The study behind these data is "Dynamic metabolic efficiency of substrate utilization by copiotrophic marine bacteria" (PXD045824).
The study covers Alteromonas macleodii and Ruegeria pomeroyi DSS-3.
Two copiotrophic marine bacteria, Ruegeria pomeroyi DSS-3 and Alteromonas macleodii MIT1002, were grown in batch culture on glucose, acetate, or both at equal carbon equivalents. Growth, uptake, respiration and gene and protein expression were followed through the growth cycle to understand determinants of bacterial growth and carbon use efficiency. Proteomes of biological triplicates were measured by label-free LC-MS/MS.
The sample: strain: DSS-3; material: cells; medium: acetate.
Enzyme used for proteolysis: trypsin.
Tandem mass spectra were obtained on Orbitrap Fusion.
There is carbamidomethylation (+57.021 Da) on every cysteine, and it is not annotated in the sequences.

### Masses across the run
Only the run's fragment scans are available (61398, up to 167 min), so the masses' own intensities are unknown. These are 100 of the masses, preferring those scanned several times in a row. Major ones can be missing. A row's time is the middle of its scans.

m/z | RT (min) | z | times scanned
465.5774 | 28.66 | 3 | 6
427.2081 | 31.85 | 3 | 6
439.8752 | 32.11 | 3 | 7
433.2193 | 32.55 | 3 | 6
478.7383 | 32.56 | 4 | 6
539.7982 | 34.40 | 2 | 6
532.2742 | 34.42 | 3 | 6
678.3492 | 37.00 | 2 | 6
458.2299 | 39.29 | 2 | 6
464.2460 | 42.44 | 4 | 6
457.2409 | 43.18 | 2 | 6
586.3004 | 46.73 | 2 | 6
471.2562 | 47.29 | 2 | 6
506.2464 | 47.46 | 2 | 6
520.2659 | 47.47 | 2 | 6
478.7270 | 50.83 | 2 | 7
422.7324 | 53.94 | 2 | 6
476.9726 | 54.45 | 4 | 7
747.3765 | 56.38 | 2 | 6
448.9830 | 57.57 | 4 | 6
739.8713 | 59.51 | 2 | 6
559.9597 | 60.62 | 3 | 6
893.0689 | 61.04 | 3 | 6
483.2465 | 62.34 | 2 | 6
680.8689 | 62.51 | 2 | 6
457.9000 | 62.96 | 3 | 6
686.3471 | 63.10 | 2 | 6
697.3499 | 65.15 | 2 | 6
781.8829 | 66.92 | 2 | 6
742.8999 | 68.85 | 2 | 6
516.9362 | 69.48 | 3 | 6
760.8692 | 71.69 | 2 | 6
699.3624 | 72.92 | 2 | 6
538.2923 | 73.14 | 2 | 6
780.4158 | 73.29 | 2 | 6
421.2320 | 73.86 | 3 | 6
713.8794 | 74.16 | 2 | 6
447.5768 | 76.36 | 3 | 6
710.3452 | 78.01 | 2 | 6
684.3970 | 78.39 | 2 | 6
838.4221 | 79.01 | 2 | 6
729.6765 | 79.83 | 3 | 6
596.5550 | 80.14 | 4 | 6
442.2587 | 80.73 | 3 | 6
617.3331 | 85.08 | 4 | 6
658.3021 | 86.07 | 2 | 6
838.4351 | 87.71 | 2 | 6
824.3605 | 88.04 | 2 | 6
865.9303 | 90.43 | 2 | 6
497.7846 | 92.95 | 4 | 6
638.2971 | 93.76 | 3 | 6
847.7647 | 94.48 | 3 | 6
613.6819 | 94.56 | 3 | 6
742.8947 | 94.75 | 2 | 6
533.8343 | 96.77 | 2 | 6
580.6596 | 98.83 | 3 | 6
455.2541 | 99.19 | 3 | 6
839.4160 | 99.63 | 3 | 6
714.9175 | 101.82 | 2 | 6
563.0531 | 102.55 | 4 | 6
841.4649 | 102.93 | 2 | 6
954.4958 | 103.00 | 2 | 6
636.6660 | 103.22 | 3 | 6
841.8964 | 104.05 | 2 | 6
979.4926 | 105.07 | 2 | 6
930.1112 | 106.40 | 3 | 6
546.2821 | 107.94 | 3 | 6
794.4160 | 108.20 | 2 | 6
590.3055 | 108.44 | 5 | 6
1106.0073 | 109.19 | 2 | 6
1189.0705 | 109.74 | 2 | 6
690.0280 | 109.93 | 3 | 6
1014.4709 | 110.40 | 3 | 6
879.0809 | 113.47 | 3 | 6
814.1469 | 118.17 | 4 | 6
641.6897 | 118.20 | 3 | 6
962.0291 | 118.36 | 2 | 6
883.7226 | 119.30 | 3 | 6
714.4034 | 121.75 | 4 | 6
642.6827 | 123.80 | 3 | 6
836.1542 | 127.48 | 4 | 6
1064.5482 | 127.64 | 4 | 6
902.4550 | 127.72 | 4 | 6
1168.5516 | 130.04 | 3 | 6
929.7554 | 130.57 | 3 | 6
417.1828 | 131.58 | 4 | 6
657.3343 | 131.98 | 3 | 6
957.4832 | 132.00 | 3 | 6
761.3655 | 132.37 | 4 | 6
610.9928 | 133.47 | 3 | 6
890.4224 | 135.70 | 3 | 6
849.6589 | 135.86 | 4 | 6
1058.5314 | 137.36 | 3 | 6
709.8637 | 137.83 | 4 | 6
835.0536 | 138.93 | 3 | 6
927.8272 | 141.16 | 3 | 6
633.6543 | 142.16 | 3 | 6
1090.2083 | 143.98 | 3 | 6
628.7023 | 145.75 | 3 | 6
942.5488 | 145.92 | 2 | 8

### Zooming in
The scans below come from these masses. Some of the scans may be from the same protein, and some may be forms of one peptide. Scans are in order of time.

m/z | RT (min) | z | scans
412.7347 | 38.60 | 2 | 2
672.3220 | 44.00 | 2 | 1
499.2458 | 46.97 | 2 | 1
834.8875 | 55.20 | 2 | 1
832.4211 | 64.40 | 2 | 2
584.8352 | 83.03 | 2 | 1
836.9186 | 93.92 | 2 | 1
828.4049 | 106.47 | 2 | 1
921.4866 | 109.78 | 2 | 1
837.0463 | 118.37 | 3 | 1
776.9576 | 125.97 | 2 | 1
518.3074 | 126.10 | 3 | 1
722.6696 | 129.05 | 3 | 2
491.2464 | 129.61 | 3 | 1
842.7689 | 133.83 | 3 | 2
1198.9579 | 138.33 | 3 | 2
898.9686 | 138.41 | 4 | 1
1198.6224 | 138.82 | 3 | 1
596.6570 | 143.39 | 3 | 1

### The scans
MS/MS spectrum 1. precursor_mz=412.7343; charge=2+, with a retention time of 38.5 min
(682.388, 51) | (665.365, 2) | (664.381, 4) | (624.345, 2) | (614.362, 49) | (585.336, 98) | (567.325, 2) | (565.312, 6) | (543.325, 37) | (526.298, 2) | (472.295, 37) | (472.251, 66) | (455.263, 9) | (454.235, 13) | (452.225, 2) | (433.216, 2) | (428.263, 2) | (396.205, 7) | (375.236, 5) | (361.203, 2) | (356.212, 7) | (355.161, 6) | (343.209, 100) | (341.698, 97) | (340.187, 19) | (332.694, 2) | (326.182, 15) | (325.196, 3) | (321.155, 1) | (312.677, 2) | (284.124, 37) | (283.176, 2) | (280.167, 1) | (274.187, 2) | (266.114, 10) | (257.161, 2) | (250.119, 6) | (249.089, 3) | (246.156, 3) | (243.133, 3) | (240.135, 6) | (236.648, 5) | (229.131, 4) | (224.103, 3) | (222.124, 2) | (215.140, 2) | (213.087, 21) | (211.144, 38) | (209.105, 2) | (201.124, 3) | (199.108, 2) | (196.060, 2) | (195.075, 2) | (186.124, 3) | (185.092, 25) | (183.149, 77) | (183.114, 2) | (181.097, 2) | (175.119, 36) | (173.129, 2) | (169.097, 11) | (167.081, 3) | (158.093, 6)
Matches:
1. AAPLEPAR (confidence 99%)
Protein: Cold shock DNA-binding domain protein (SPO2140, Q5LRI8)
Peak assignments:
343.209 y3
585.336 y5
341.698 y6^2
183.149 PL-CO internal
472.251 y4
682.388 y6
211.144 PL internal
175.119 y1
340.187 PLE internal
326.182 y3-NH3
169.097 AP internal
240.135 b3
158.093 y1-NH3
664.381 y6-H2O
229.131 y2-NH3
325.196 y3-H2O
243.133 LE internal
246.156 y2
665.365 y6-NH3
567.325 y5-H2O
222.124 b3-H2O
332.694 y6-H2O^2
215.140 LE-CO internal
Likely interfering peptide: DPAAPTVR (2+, m/z 413.72): b2 213.087, y2 274.187, b3 284.124, b4 355.161, y3 375.236, y5 543.325, y6 614.362

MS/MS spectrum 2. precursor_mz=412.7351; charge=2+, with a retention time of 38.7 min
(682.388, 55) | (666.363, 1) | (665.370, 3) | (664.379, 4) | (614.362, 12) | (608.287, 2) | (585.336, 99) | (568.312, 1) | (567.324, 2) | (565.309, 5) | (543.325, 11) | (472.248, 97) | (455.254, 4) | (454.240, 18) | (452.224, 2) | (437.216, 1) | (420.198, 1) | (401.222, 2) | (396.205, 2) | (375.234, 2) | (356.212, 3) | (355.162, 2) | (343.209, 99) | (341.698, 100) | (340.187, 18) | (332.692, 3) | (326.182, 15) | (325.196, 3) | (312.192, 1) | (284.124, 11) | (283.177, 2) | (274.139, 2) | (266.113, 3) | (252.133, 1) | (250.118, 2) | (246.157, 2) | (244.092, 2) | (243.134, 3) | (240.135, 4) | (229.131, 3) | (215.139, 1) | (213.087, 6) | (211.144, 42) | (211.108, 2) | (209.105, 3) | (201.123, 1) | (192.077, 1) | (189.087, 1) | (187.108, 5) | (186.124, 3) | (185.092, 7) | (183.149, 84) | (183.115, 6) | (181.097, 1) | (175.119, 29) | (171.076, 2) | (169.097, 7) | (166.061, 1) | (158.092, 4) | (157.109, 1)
Same precursor as scan 1 and at about the same time. Recurring here: that scan's b3, y1, y2, y3, y4, y5, y6 and y6^2.
Matches:
1. AAPLEPAR (confidence 99%)
Protein: Cold shock DNA-binding domain protein (SPO2140, Q5LRI8)
Peak assignments:
341.698 y6^2
343.209 y3
585.336 y5
472.248 y4
183.149 PL-CO internal
682.388 y6
211.144 PL internal
175.119 y1
340.187 PLE internal
454.240 y4-H2O
326.182 y3-NH3
169.097 AP internal
664.379 y6-H2O
158.092 y1-NH3
240.135 b3
229.131 y2-NH3
325.196 y3-H2O
243.134 LE internal
332.692 y6-H2O^2
246.157 y2
567.324 y5-H2O
215.139 LE-CO internal
568.312 y5-NH3
157.109 y1-H2O
Likely interfering peptide: DPAAPTVR (2+, m/z 413.72): b2 213.087, b3 284.124, b4 355.162, y3 375.234, y5 543.325, y6 614.362

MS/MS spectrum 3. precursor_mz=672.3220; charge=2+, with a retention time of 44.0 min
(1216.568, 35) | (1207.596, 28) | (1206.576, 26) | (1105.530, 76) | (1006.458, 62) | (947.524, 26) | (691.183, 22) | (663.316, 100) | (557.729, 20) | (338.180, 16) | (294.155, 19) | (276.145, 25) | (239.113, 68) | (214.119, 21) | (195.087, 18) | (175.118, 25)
Matches:
1. HTVVECEVAGSR (confidence 90%)
Protein: Sugar ABC transporter, ATP-binding protein (SPO0610, Q5LVT5)
Peak assignments:
663.316 p-H2O^2
1105.530 y10
239.113 b2
1006.458 y9
1206.576 y11
175.118 y1
338.180 b3

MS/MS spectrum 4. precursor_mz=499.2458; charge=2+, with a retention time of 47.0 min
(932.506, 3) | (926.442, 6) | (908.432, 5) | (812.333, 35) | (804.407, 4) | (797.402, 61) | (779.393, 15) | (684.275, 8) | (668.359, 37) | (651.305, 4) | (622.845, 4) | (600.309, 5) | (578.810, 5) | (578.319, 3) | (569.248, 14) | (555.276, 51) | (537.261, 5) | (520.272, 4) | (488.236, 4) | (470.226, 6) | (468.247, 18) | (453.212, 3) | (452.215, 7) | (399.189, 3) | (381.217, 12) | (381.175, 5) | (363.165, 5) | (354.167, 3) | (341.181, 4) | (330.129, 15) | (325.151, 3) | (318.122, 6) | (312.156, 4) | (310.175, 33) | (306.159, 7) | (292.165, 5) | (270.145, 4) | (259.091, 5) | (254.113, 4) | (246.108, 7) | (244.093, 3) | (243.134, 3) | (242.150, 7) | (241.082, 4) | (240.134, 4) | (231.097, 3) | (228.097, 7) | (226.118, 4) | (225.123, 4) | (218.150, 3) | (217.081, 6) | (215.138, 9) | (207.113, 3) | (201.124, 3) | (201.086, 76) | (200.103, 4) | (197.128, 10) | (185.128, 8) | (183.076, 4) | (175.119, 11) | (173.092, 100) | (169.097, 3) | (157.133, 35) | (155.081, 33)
Matches:
1. AEELSSAYK (confidence 99%)
Protein: Cold shock DNA-binding domain protein (SPO2140, Q5LRI8)
Peak assignments:
173.092 a2
201.086 b2
797.402 y7
555.276 y5
668.359 y6
310.175 y2
468.247 y4
779.393 y7-H2O
330.129 b3
215.138 EL-CO internal
228.097 SSA-H2O internal
246.108 SSA internal
926.442 y8
259.091 EE internal
292.165 y2-H2O
537.261 y5-H2O
908.432 y8-H2O
225.123 EL-H2O internal
183.076 b2-H2O
241.082 EE-H2O internal
201.124 LS internal
243.134 EL internal
231.097 EE-CO internal

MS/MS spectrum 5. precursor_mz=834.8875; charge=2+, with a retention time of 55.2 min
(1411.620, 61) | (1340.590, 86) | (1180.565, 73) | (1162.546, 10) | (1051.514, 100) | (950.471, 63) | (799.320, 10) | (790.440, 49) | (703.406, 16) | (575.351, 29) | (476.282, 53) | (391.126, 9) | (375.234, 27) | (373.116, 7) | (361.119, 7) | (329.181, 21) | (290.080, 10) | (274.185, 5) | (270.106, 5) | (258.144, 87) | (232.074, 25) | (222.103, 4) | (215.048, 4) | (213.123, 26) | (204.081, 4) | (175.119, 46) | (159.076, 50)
Matches:
1. SAVACETCSQVTTVR (confidence 99%)
Protein: Uncharacterized protein (SPO1236, Q5LU22)
Peak assignments:
1051.514 y9
258.144 b3
1340.590 y11
1180.565 y10
950.471 y8
1411.620 y12
476.282 y4
159.076 b2
790.440 y7
175.119 y1
575.351 y5
375.234 y3
232.074 AC internal
329.181 b4
703.406 y6
1162.546 y10-H2O
290.080 CE internal
391.126 CET internal
373.116 CET-H2O internal
361.119 ACE internal
274.185 y2
204.081 AC-CO internal

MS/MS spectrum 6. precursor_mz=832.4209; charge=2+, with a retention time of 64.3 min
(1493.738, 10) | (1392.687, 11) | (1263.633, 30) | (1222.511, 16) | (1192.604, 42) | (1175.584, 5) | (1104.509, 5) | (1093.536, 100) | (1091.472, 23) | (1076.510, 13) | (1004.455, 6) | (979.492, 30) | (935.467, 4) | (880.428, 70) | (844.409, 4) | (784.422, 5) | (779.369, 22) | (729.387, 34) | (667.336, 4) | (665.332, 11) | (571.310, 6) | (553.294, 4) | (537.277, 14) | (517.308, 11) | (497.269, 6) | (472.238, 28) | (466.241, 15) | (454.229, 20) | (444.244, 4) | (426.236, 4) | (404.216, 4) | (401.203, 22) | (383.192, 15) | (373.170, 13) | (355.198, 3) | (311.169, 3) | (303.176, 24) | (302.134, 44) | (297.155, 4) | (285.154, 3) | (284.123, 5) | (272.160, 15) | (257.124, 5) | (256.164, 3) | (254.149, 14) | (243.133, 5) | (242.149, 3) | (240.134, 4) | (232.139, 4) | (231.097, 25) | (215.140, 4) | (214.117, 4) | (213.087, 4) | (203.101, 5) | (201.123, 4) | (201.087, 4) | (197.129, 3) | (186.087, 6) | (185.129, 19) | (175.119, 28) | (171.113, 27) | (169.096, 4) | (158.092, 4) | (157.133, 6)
Matches:
1. AVTEAVNVTNQAYQR (confidence 99%)
Protein: Replicative DNA helicase (dnaB, Q5LQ41)
Peak assignments:
1093.536 y9
880.428 y7
302.134 TEA internal
1192.604 y10
979.492 y8
1263.633 y11
175.119 y1
472.238 b5
171.113 b2
231.097 TE internal
303.176 y2
779.369 y6
401.203 b4
454.229 b5-H2O
272.160 b3
383.192 b4-H2O
466.241 y3
254.149 b3-H2O
537.277 y4
1076.510 y9-NH3
1392.687 y12
665.332 y5
1493.738 y13
571.310 b6
284.123 TEA-H2O internal
784.422 b8
1175.584 y10-NH3
203.101 TE-CO internal
201.087 EA internal
158.092 y1-NH3
667.336 b7-H2O
444.244 a5
213.087 TE-H2O internal
553.294 b6-H2O
201.123 VT internal
214.117 VN internal
285.154 AVN internal
Likely interfering peptide: ALAGQMSCDPDTIQR (2+, m/z 831.88): b2 185.129, b3 256.164, y4 517.308, y6 729.387, y7 844.409, y9 1091.472, y10 1222.511

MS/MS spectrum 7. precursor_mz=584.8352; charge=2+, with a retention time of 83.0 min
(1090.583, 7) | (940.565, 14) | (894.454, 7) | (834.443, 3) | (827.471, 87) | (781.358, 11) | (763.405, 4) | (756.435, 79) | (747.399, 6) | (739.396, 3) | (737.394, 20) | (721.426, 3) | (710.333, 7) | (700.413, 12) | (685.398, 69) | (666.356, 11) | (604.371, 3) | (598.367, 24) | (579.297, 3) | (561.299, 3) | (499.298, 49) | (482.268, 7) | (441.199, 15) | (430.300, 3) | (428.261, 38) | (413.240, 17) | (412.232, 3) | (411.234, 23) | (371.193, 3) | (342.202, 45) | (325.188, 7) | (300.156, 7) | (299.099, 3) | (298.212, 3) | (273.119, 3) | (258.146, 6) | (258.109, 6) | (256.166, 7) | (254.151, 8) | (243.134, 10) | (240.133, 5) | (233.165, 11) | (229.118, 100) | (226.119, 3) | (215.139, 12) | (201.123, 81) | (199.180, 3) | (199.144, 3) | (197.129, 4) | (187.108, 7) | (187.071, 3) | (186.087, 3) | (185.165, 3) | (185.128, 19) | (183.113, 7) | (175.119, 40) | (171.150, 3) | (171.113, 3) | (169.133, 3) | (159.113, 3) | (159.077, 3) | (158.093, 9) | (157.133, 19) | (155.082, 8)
Matches:
1. DLLAASVAPGVR (confidence 99%)
Protein: Peptide/opine/nickel uptake family ABC transporter, ATP-binding protein (SPO1547, Q5LT67)
Peak assignments:
229.118 b2
827.471 y9
201.123 a2
756.435 y8
685.398 y7
499.298 y5
342.202 b3
175.119 y1
428.261 y4
598.367 y6
411.234 y4-NH3
157.133 LA-CO internal
185.128 LA internal
413.240 b4
158.093 y1-NH3
254.151 PGV internal
155.082 PG internal
256.166 LAA internal
325.188 VAPG internal
187.108 SV internal
482.268 y5-NH3
258.146 ASV internal
240.133 ASV-H2O internal
171.113 VA internal
159.077 AS internal
298.212 LLA internal
226.119 APG internal
159.113 SV-CO internal

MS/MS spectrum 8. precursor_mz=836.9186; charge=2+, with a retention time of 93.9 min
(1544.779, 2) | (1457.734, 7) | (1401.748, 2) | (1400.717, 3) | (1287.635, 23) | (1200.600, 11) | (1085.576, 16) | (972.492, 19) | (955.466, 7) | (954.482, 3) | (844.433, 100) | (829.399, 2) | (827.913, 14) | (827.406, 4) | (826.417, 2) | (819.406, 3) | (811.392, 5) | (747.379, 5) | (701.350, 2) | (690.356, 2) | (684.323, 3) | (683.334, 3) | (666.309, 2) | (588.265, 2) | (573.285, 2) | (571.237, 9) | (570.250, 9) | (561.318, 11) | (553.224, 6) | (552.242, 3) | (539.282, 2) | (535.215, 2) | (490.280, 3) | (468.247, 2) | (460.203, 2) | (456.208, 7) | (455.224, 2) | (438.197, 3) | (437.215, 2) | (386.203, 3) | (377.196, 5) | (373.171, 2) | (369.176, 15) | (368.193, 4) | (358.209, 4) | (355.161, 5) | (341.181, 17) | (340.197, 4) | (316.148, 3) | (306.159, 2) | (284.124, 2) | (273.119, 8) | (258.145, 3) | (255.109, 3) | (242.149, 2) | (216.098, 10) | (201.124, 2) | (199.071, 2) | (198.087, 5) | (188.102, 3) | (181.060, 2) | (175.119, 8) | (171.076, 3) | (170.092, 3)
Matches:
1. QSGLSDLQPGEALAMR (confidence 99%)
Protein: Cold shock DNA-binding domain protein (SPO2140, Q5LRI8)
Peak assignments:
844.433 y8
1287.635 y12
972.492 y9
1085.576 y10
369.176 b4-NH3
827.913 p-H2O^2
1200.600 y11
561.318 y5
216.098 b2
571.237 b6-NH3
570.250 b6-H2O
273.119 b3
175.119 y1
1457.734 y14
955.466 y9-NH3
456.208 b5-NH3
747.379 y7
377.196 y3
811.392 b8-H2O
198.087 b2-H2O
355.161 PGEA internal
827.406 y8-NH3
358.209 a4
368.193 b4-H2O
386.203 b4
255.109 b3-H2O
258.145 SGL internal
684.323 b7-NH3
683.334 b7-H2O
316.148 LSD internal
490.280 y4
954.482 y9-H2O
1400.717 y13
188.102 a2
242.149 LQ internal
455.224 b5-H2O
539.282 PGEALA internal
468.247 PGEAL internal
701.350 b7
829.399 b8
199.071 b2-NH3
588.265 b6
306.159 y2
284.124 PGE internal
201.124 LS internal
826.417 y8-H2O
373.171 GLSD internal
1544.779 y15
690.356 y6

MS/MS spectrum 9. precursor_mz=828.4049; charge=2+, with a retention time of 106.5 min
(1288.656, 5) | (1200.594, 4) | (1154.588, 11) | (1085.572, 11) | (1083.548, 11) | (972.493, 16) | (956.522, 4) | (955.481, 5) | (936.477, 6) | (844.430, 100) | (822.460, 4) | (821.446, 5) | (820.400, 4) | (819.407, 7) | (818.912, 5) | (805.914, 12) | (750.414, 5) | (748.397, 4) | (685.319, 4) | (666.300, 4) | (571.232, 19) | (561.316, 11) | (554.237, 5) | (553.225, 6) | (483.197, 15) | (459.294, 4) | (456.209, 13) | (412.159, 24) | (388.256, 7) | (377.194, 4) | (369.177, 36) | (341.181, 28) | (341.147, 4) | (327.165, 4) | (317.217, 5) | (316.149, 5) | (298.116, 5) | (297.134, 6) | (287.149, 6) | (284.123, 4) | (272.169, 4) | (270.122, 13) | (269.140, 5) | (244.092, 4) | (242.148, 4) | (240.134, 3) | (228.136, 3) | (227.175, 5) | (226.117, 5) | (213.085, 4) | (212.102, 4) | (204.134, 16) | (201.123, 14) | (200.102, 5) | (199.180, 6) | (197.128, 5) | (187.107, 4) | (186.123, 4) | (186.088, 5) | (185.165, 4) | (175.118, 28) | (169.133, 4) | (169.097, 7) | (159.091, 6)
Against scan 8, this peptide measures about 17.03 Da lighter. The peaks in common include scan 8's y1, y3, y5, y8, y9, y10 and y11. Shifted by that mass: scan 8's b4 to 369.177, b6 to 571.232.
Matches:
1. (pyro)-QSGLSDLQPGEALAMR (confidence 99%)
Protein: Cold shock DNA-binding domain protein (SPO2140, Q5LRI8)
Peak assignments:
844.430 y8
369.177 b4
175.118 y1
341.181 a4
571.232 b6
972.493 y9
201.123 LS internal
456.209 b5
1085.572 y10
561.316 y5
819.407 p-H2O^2
553.225 b6-H2O
226.117 QP internal
316.149 LSD internal
1200.594 y11
242.148 LQ internal
377.194 y3
666.300 b7-H2O
284.123 PGE internal
Likely interfering peptide: QWNAAFDAGYAAALGK (2+, m/z 827.40): y2 204.134, y3 317.217, y4 388.256, y5 459.294, y8 750.414, y9 821.446, y10 936.477, y11 1083.548

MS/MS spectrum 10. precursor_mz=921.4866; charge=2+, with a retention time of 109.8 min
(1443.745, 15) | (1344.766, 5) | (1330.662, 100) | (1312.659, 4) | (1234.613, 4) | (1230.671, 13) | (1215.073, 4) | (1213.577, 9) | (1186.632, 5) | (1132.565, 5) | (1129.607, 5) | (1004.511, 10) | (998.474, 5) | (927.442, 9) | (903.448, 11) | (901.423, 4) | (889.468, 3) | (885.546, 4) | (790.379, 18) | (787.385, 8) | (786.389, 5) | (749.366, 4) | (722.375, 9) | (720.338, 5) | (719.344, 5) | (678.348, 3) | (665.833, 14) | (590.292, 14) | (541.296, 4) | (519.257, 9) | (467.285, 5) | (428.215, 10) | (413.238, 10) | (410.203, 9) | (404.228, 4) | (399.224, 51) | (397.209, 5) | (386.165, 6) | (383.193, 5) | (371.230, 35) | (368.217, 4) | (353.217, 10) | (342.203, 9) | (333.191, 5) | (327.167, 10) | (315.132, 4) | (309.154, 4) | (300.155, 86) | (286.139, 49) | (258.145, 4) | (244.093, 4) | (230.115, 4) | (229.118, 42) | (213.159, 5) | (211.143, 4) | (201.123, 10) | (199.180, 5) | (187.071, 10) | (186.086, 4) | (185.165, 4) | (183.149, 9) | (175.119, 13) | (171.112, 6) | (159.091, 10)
Matches:
1. IDAVLPTQTIAEADAWK (confidence 99%)
Protein: Transcriptional regulator (SPO2685, Q5LQ11)
Peak assignments:
1330.662 y12
300.155 b3
399.224 b4
286.139 DAV internal
229.118 b2
371.230 a4
790.379 y7
1443.745 y13
665.833 y12^2
590.292 y5
903.448 y8
201.123 a2
428.215 PTQT internal
327.167 PTQ internal
159.091 imm. W
1004.511 y9
187.071 DA internal
519.257 y4
722.375 y13^2
183.149 LP-CO internal
171.112 AV internal
719.344 y6
1132.565 y10
333.191 y2
213.159 VL internal
1312.659 y12-H2O
309.154 PTQ-H2O internal
541.296 PTQTI internal
404.228 y3
185.165 VL-CO internal
211.143 LP internal
230.115 TQ internal

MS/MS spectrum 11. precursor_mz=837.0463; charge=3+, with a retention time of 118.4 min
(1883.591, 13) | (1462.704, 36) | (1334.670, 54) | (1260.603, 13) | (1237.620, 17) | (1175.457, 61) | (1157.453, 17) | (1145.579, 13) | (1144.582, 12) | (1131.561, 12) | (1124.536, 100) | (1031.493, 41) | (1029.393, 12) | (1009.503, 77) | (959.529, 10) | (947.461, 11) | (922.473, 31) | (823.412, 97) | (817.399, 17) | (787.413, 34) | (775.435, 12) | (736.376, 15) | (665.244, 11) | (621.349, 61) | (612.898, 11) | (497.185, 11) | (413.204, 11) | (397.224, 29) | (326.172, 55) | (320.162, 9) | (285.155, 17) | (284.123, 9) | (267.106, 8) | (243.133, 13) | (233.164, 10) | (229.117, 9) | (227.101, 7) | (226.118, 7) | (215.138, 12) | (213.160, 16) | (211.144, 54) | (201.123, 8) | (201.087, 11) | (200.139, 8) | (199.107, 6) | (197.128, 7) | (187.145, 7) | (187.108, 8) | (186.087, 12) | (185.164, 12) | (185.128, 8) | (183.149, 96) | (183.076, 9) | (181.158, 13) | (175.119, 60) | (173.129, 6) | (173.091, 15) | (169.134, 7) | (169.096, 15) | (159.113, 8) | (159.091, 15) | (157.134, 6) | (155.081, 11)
Matches:
1. EASEEHYSNQPLDSVSDWFIR (confidence 99%)
Protein: Uncharacterized protein (SPO1236, Q5LU22)
Peak assignments:
1124.536 y9
823.412 y6
183.149 PL-CO internal
1009.503 y8
621.349 y4
1175.457 b10
175.119 y1
326.172 PLD internal
1334.670 y11
211.144 PL internal
922.473 y7
1157.453 b10-H2O
1237.620 y10
169.096 SV-H2O internal
159.091 imm. W
173.091 a2
736.376 y5
1029.393 b9-H2O
413.204 PLDS internal
201.087 b2
183.076 b2-H2O
229.117 LD internal
201.123 LD-CO internal
267.106 EH internal
187.108 SV internal
159.113 SV-CO internal
226.118 QP internal

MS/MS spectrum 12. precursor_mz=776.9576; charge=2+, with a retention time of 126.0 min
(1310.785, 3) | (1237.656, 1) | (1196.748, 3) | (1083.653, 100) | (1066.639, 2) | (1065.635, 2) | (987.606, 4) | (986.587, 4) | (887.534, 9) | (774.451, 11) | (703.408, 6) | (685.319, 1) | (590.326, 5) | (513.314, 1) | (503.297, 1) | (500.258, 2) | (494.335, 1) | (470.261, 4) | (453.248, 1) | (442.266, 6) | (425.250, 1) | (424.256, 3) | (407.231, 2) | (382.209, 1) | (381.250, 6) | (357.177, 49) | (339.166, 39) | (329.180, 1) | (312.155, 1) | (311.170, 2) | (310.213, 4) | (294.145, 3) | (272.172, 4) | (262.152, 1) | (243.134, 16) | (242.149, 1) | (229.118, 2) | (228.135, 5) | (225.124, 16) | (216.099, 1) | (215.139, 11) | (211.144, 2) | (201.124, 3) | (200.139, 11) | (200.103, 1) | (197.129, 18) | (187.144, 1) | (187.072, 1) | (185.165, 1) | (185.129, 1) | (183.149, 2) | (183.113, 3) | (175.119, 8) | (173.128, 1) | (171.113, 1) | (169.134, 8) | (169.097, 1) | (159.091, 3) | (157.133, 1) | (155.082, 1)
Matches:
1. ELNIPVIALSQLSR (confidence 99%)
Protein: Replicative DNA helicase (dnaB, Q5LQ41)
Peak assignments:
1083.653 y10
357.177 b3
339.166 b3-H2O
197.129 PV internal
225.124 b2-H2O
243.134 b2
774.451 y7
215.139 a2
200.139 LN-CO internal
887.534 y8
175.119 y1
169.134 PV-CO internal
442.266 a4
381.250 PVIA internal
703.408 y6
228.135 LN internal
590.326 y5
310.213 IPV internal
470.261 b4
986.587 y9
201.124 LS internal
1196.748 y11
424.256 NIPV internal
183.113 LS-H2O internal
1310.785 y12
1066.639 y10-NH3
183.149 IP-CO internal
211.144 IP internal
1065.635 y10-H2O
185.129 IA internal
494.335 PVIAL internal
242.149 QL internal
216.099 SQ internal
503.297 y4
262.152 y2
329.180 a3
173.128 LS-CO internal
157.133 IA-CO internal

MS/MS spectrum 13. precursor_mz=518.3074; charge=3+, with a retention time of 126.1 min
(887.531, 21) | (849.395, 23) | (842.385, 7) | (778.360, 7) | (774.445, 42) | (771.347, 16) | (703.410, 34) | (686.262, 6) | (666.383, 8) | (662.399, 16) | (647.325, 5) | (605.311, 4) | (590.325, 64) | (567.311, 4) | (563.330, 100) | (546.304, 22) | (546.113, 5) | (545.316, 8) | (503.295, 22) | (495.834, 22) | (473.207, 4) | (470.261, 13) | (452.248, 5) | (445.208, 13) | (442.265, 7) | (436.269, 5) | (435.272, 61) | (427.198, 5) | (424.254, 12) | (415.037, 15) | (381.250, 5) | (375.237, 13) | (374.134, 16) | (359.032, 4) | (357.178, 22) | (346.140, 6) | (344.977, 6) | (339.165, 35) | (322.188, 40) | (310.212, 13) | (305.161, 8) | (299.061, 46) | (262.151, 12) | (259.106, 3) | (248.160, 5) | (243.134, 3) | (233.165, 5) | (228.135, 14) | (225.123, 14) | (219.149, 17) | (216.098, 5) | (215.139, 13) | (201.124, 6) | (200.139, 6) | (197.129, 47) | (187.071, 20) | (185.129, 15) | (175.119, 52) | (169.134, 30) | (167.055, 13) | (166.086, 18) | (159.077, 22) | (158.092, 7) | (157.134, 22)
The same neutral mass as scan 12, in a different charge state and at about the same time. Shared peaks include that scan's b4, y1, y2, y4, y5, y6, y7 and y8.
Matches:
1. ELNIPVIALSQLSR (confidence 99%)
Protein: Replicative DNA helicase (dnaB, Q5LQ41)
Peak assignments:
590.325 y5
175.119 y1
774.445 y7
339.165 b3-H2O
703.410 y6
357.178 b3
503.295 y4
887.531 y8
225.123 b2-H2O
470.261 b4
215.139 a2
375.237 y3
310.212 IPV internal
262.151 y2
424.254 NIPV internal
666.383 b6
442.265 a4
158.092 y1-NH3
452.248 b4-H2O
381.250 PVIA internal
567.311 b5
243.134 b2

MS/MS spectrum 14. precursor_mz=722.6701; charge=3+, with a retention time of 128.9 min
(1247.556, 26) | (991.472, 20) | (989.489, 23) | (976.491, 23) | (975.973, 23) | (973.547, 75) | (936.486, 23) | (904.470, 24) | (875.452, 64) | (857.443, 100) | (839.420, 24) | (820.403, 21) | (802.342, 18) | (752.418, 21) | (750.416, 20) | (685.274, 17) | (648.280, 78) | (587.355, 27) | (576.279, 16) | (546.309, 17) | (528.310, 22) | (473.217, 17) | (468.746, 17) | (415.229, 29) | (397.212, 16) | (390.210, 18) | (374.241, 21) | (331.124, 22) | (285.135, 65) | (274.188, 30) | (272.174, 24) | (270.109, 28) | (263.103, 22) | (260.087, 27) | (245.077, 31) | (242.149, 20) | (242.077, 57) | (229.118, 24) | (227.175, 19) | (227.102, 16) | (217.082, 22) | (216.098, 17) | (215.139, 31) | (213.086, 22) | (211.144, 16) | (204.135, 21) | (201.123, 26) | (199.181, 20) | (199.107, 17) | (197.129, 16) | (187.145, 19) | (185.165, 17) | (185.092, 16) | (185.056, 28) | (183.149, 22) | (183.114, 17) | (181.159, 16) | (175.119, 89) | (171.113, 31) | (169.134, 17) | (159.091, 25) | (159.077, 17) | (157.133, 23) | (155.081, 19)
Matches: no confident match

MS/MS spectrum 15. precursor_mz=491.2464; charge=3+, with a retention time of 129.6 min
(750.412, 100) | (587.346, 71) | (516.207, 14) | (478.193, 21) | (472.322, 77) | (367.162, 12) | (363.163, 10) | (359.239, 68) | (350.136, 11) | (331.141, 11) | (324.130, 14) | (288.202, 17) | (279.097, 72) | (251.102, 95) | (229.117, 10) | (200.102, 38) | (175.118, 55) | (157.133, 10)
Matches:
1. DYAQMIYDLAIR (confidence 99%)
Protein: Replicative DNA helicase (dnaB, Q5LQ41)
Peak assignments:
750.412 y6
251.102 a2
472.322 y4
279.097 b2
587.346 y5
359.239 y3
175.118 y1
200.102 AQ internal
478.193 b4
288.202 y2
350.136 b3
331.141 AQM internal
229.117 DL internal
363.163 YAQ internal

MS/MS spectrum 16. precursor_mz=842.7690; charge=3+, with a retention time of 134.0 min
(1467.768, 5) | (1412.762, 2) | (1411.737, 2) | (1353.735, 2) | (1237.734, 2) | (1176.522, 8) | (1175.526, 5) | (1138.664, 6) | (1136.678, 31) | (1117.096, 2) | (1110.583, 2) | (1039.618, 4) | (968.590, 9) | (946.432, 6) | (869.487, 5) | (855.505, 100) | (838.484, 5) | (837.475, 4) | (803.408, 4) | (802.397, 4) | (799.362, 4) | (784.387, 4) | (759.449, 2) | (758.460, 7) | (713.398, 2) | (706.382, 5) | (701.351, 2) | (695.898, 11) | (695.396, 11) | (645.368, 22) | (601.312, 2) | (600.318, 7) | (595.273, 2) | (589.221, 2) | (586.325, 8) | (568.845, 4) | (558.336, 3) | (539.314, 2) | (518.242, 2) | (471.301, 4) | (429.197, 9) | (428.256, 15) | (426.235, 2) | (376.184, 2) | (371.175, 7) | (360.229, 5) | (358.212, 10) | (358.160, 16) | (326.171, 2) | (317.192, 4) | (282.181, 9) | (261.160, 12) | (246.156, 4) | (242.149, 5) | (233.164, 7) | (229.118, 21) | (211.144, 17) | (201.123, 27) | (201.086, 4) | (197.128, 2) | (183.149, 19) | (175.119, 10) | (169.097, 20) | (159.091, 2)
Matches:
1. DLEACPLFIDDTPALPISQLAAR (confidence 99%)
Protein: Replicative DNA helicase (dnaB, Q5LQ41)
Peak assignments:
855.505 y8
1136.678 y11
201.123 a2
645.368 y6
229.118 b2
169.097 PA internal
183.149 PL-CO internal
211.144 PL internal
358.160 b3
428.256 y8^2
261.160 LF internal
358.212 PLF internal
175.119 y1
429.197 b4
282.181 PAL internal
968.590 y9
586.325 PLFID internal
758.460 y7
371.175 CPL internal
233.164 LF-CO internal
946.432 b8
242.149 QL internal
838.484 y8-NH3
1467.768 y14
1039.618 y10
246.156 y2
568.845 y11^2
799.362 b7
317.192 y3
201.086 EA internal
558.336 y5
539.314 PISQL internal
426.235 PISQ internal
1237.734 y12
701.351 PLFIDD internal
518.242 CPLF internal
589.221 b5
376.184 FID internal

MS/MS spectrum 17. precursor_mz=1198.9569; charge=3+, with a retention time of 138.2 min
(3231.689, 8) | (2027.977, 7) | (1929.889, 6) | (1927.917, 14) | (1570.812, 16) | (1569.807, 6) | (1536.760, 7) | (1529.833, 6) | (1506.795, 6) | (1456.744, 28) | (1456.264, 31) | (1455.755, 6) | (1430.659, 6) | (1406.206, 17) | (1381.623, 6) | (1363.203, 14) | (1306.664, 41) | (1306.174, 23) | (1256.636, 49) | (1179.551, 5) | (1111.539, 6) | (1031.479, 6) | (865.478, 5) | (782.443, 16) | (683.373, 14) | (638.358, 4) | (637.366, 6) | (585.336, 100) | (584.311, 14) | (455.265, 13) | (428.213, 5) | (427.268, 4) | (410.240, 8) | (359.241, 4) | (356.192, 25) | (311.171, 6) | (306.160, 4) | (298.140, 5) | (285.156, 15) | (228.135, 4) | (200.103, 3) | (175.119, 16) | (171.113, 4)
Matches:
1. GVQAVEVVSIVPPERPETVLLSDFAEMDPEAIR as its M+2 isotope (confidence 90%)
Protein: Cold shock DNA-binding domain protein (SPO2140, Q5LRI8)
Peak assignments:
585.336 y5
1256.636 y22^2
1306.664 y23^2 iso1
1456.264 y26^2 iso1
356.192 b4
1306.174 y23^2
1406.206 y25^2
175.119 y1
782.443 b8
285.156 b3
683.373 b7
584.311 b6
455.265 b5
1031.479 y9
1569.807 y28^2
1455.755 y26^2
428.213 QAVE internal
298.140 PEA internal
427.268 a5
359.241 y3
171.113 AV internal
228.135 VQ internal
200.103 QA internal

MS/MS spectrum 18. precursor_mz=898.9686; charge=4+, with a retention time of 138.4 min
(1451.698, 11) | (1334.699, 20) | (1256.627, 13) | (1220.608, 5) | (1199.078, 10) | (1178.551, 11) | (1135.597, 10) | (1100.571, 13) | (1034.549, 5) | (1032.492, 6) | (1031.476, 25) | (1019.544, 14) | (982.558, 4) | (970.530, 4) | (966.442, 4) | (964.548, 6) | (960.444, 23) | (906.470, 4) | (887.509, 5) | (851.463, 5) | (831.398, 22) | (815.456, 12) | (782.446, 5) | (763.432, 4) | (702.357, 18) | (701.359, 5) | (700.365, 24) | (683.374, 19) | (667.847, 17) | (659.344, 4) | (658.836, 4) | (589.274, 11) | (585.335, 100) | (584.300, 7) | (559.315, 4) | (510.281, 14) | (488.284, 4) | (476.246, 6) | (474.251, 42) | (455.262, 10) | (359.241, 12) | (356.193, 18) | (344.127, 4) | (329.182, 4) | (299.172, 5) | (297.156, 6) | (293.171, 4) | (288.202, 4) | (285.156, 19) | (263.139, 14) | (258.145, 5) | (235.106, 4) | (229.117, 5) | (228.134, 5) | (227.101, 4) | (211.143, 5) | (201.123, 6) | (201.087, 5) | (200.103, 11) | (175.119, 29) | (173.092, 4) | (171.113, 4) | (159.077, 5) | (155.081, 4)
Matches:
1. GVQAVEVVSIVPPERPETVLLSDFAEMDPEAIR (confidence 99%)
Protein: Cold shock DNA-binding domain protein (SPO2140, Q5LRI8)
Peak assignments:
585.335 y5
175.119 y1
1031.476 y9
700.365 y6
960.444 y8
831.398 y7
683.374 b7
285.156 b3
356.193 b4
1256.627 y22^2
359.241 y3
200.103 QA internal
1178.551 y10
455.262 b5
1199.078 y21-H2O^2
584.300 b6
201.123 SI internal
964.548 b10-H2O
229.117 VE internal
299.172 VQA internal
851.463 b9-H2O
228.134 VQ internal
782.446 b8
201.087 AE internal
982.558 b10
344.127 MDP internal
171.113 AV internal
288.202 y2
227.101 PE internal
488.284 y4
293.171 y5^2
173.092 AE-CO internal

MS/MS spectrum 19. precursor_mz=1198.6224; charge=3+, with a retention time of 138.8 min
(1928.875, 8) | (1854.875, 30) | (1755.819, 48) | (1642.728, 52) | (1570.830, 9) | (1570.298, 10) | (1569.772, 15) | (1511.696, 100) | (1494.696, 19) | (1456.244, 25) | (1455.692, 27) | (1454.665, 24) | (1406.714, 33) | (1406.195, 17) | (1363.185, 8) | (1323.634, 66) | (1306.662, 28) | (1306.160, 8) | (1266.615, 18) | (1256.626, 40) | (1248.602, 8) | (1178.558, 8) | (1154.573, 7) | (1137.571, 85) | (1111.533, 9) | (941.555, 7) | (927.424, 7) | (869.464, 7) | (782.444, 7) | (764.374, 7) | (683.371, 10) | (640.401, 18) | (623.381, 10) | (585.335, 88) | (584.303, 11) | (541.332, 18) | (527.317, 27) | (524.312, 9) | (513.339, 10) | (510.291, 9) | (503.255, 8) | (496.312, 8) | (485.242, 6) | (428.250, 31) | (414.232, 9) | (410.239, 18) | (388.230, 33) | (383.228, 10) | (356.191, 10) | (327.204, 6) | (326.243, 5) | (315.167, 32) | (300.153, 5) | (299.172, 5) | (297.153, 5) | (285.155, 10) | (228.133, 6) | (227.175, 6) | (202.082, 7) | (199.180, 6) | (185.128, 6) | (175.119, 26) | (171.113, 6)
Matches:
1. GVQAVEVVSIVPPERPETVLLSDFAEMDPEAIR as its M+1 isotope (confidence 90%)
Protein: Cold shock DNA-binding domain protein (SPO2140, Q5LRI8)
Peak assignments:
585.335 y5
1256.626 y22^2
1306.662 y23^2 iso1
175.119 y1
1406.195 y25^2
584.303 b6
683.371 b7
285.155 b3
356.191 b4
1178.558 y10
1306.160 y23^2
782.444 b8
869.464 b9

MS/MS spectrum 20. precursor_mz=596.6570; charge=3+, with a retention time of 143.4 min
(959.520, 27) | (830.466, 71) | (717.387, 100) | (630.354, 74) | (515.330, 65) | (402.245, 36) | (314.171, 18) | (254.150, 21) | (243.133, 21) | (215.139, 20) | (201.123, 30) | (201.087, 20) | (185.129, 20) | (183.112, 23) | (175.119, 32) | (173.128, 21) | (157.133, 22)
Matches:
1. VTAIAEMLELSDLLNR (confidence 99%)
Protein: Sugar ABC transporter, ATP-binding protein (SPO0610, Q5LVT5)
Peak assignments:
717.387 y6
630.354 y5
830.466 y7
515.330 y4
402.245 y3
175.119 y1
201.123 b2
959.520 y8
183.112 b2-H2O
157.133 AI-CO internal
243.133 LE internal
254.150 b3-H2O
173.128 a2
185.129 AI internal
201.087 AE internal
215.139 LE-CO internal
314.171 IAE internal

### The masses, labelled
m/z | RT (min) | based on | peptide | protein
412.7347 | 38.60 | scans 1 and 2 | AAPLEPAR | Cold shock DNA-binding domain protein (Q5LRI8)
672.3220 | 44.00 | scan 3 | HTVVECEVAGSR | Sugar ABC transporter, ATP-binding protein (Q5LVT5)
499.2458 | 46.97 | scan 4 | AEELSSAYK | Cold shock DNA-binding domain protein (Q5LRI8)
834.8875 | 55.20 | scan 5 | SAVACETCSQVTTVR | Uncharacterized protein (Q5LU22)
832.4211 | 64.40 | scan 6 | AVTEAVNVTNQAYQR | dnaB
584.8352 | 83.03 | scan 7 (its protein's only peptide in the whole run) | DLLAASVAPGVR | Peptide/opine/nickel uptake family ABC transporter, ATP-binding protein (Q5LT67) (rests on one peptide)
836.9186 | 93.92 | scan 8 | QSGLSDLQPGEALAMR | Cold shock DNA-binding domain protein (Q5LRI8)
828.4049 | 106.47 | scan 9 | (pyro)-QSGLSDLQPGEALAMR | Cold shock DNA-binding domain protein (Q5LRI8)
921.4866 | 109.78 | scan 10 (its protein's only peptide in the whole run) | IDAVLPTQTIAEADAWK | Transcriptional regulator (Q5LQ11) (rests on one peptide)
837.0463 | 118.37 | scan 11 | EASEEHYSNQPLDSVSDWFIR | Uncharacterized protein (Q5LU22)
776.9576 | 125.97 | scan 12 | ELNIPVIALSQLSR | dnaB
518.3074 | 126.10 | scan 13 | ELNIPVIALSQLSR | dnaB
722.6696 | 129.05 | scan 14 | not assigned | -
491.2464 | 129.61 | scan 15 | DYAQMIYDLAIR | dnaB
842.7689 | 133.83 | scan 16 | DLEACPLFIDDTPALPISQLAAR | dnaB
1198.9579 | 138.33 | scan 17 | GVQAVEVVSIVPPERPETVLLSDFAEMDPEAIR as its M+2 isotope | Cold shock DNA-binding domain protein (Q5LRI8)
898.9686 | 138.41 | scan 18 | GVQAVEVVSIVPPERPETVLLSDFAEMDPEAIR | Cold shock DNA-binding domain protein (Q5LRI8)
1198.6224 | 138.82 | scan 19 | GVQAVEVVSIVPPERPETVLLSDFAEMDPEAIR as its M+1 isotope | Cold shock DNA-binding domain protein (Q5LRI8)
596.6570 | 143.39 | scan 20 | VTAIAEMLELSDLLNR | Sugar ABC transporter, ATP-binding protein (Q5LVT5)

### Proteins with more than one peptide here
- Scans 1, 2, 4, 8, 9, 17, 18 and 19: 4 peptides of Cold shock DNA-binding domain protein (SPO2140, Q5LRI8). These scans cover residues 2-10, 67-107 and 138-153 of its 175 residues.
- Scans 3 and 20: 2 peptides of Sugar ABC transporter, ATP-binding protein (SPO0610, Q5LVT5). These scans cover residues 120-135 and 308-319 of its 361 residues.
- Scans 5 and 11: 2 peptides of Uncharacterized protein (SPO1236, Q5LU22). These scans cover residues 48-62 and 202-222 of its 452 residues.
- Scans 6, 12, 13, 15 and 16: 4 peptides of Replicative DNA helicase (dnaB, Q5LQ41). These scans cover residues 114-125, 178-192, 309-331 and 376-389 of its 496 residues.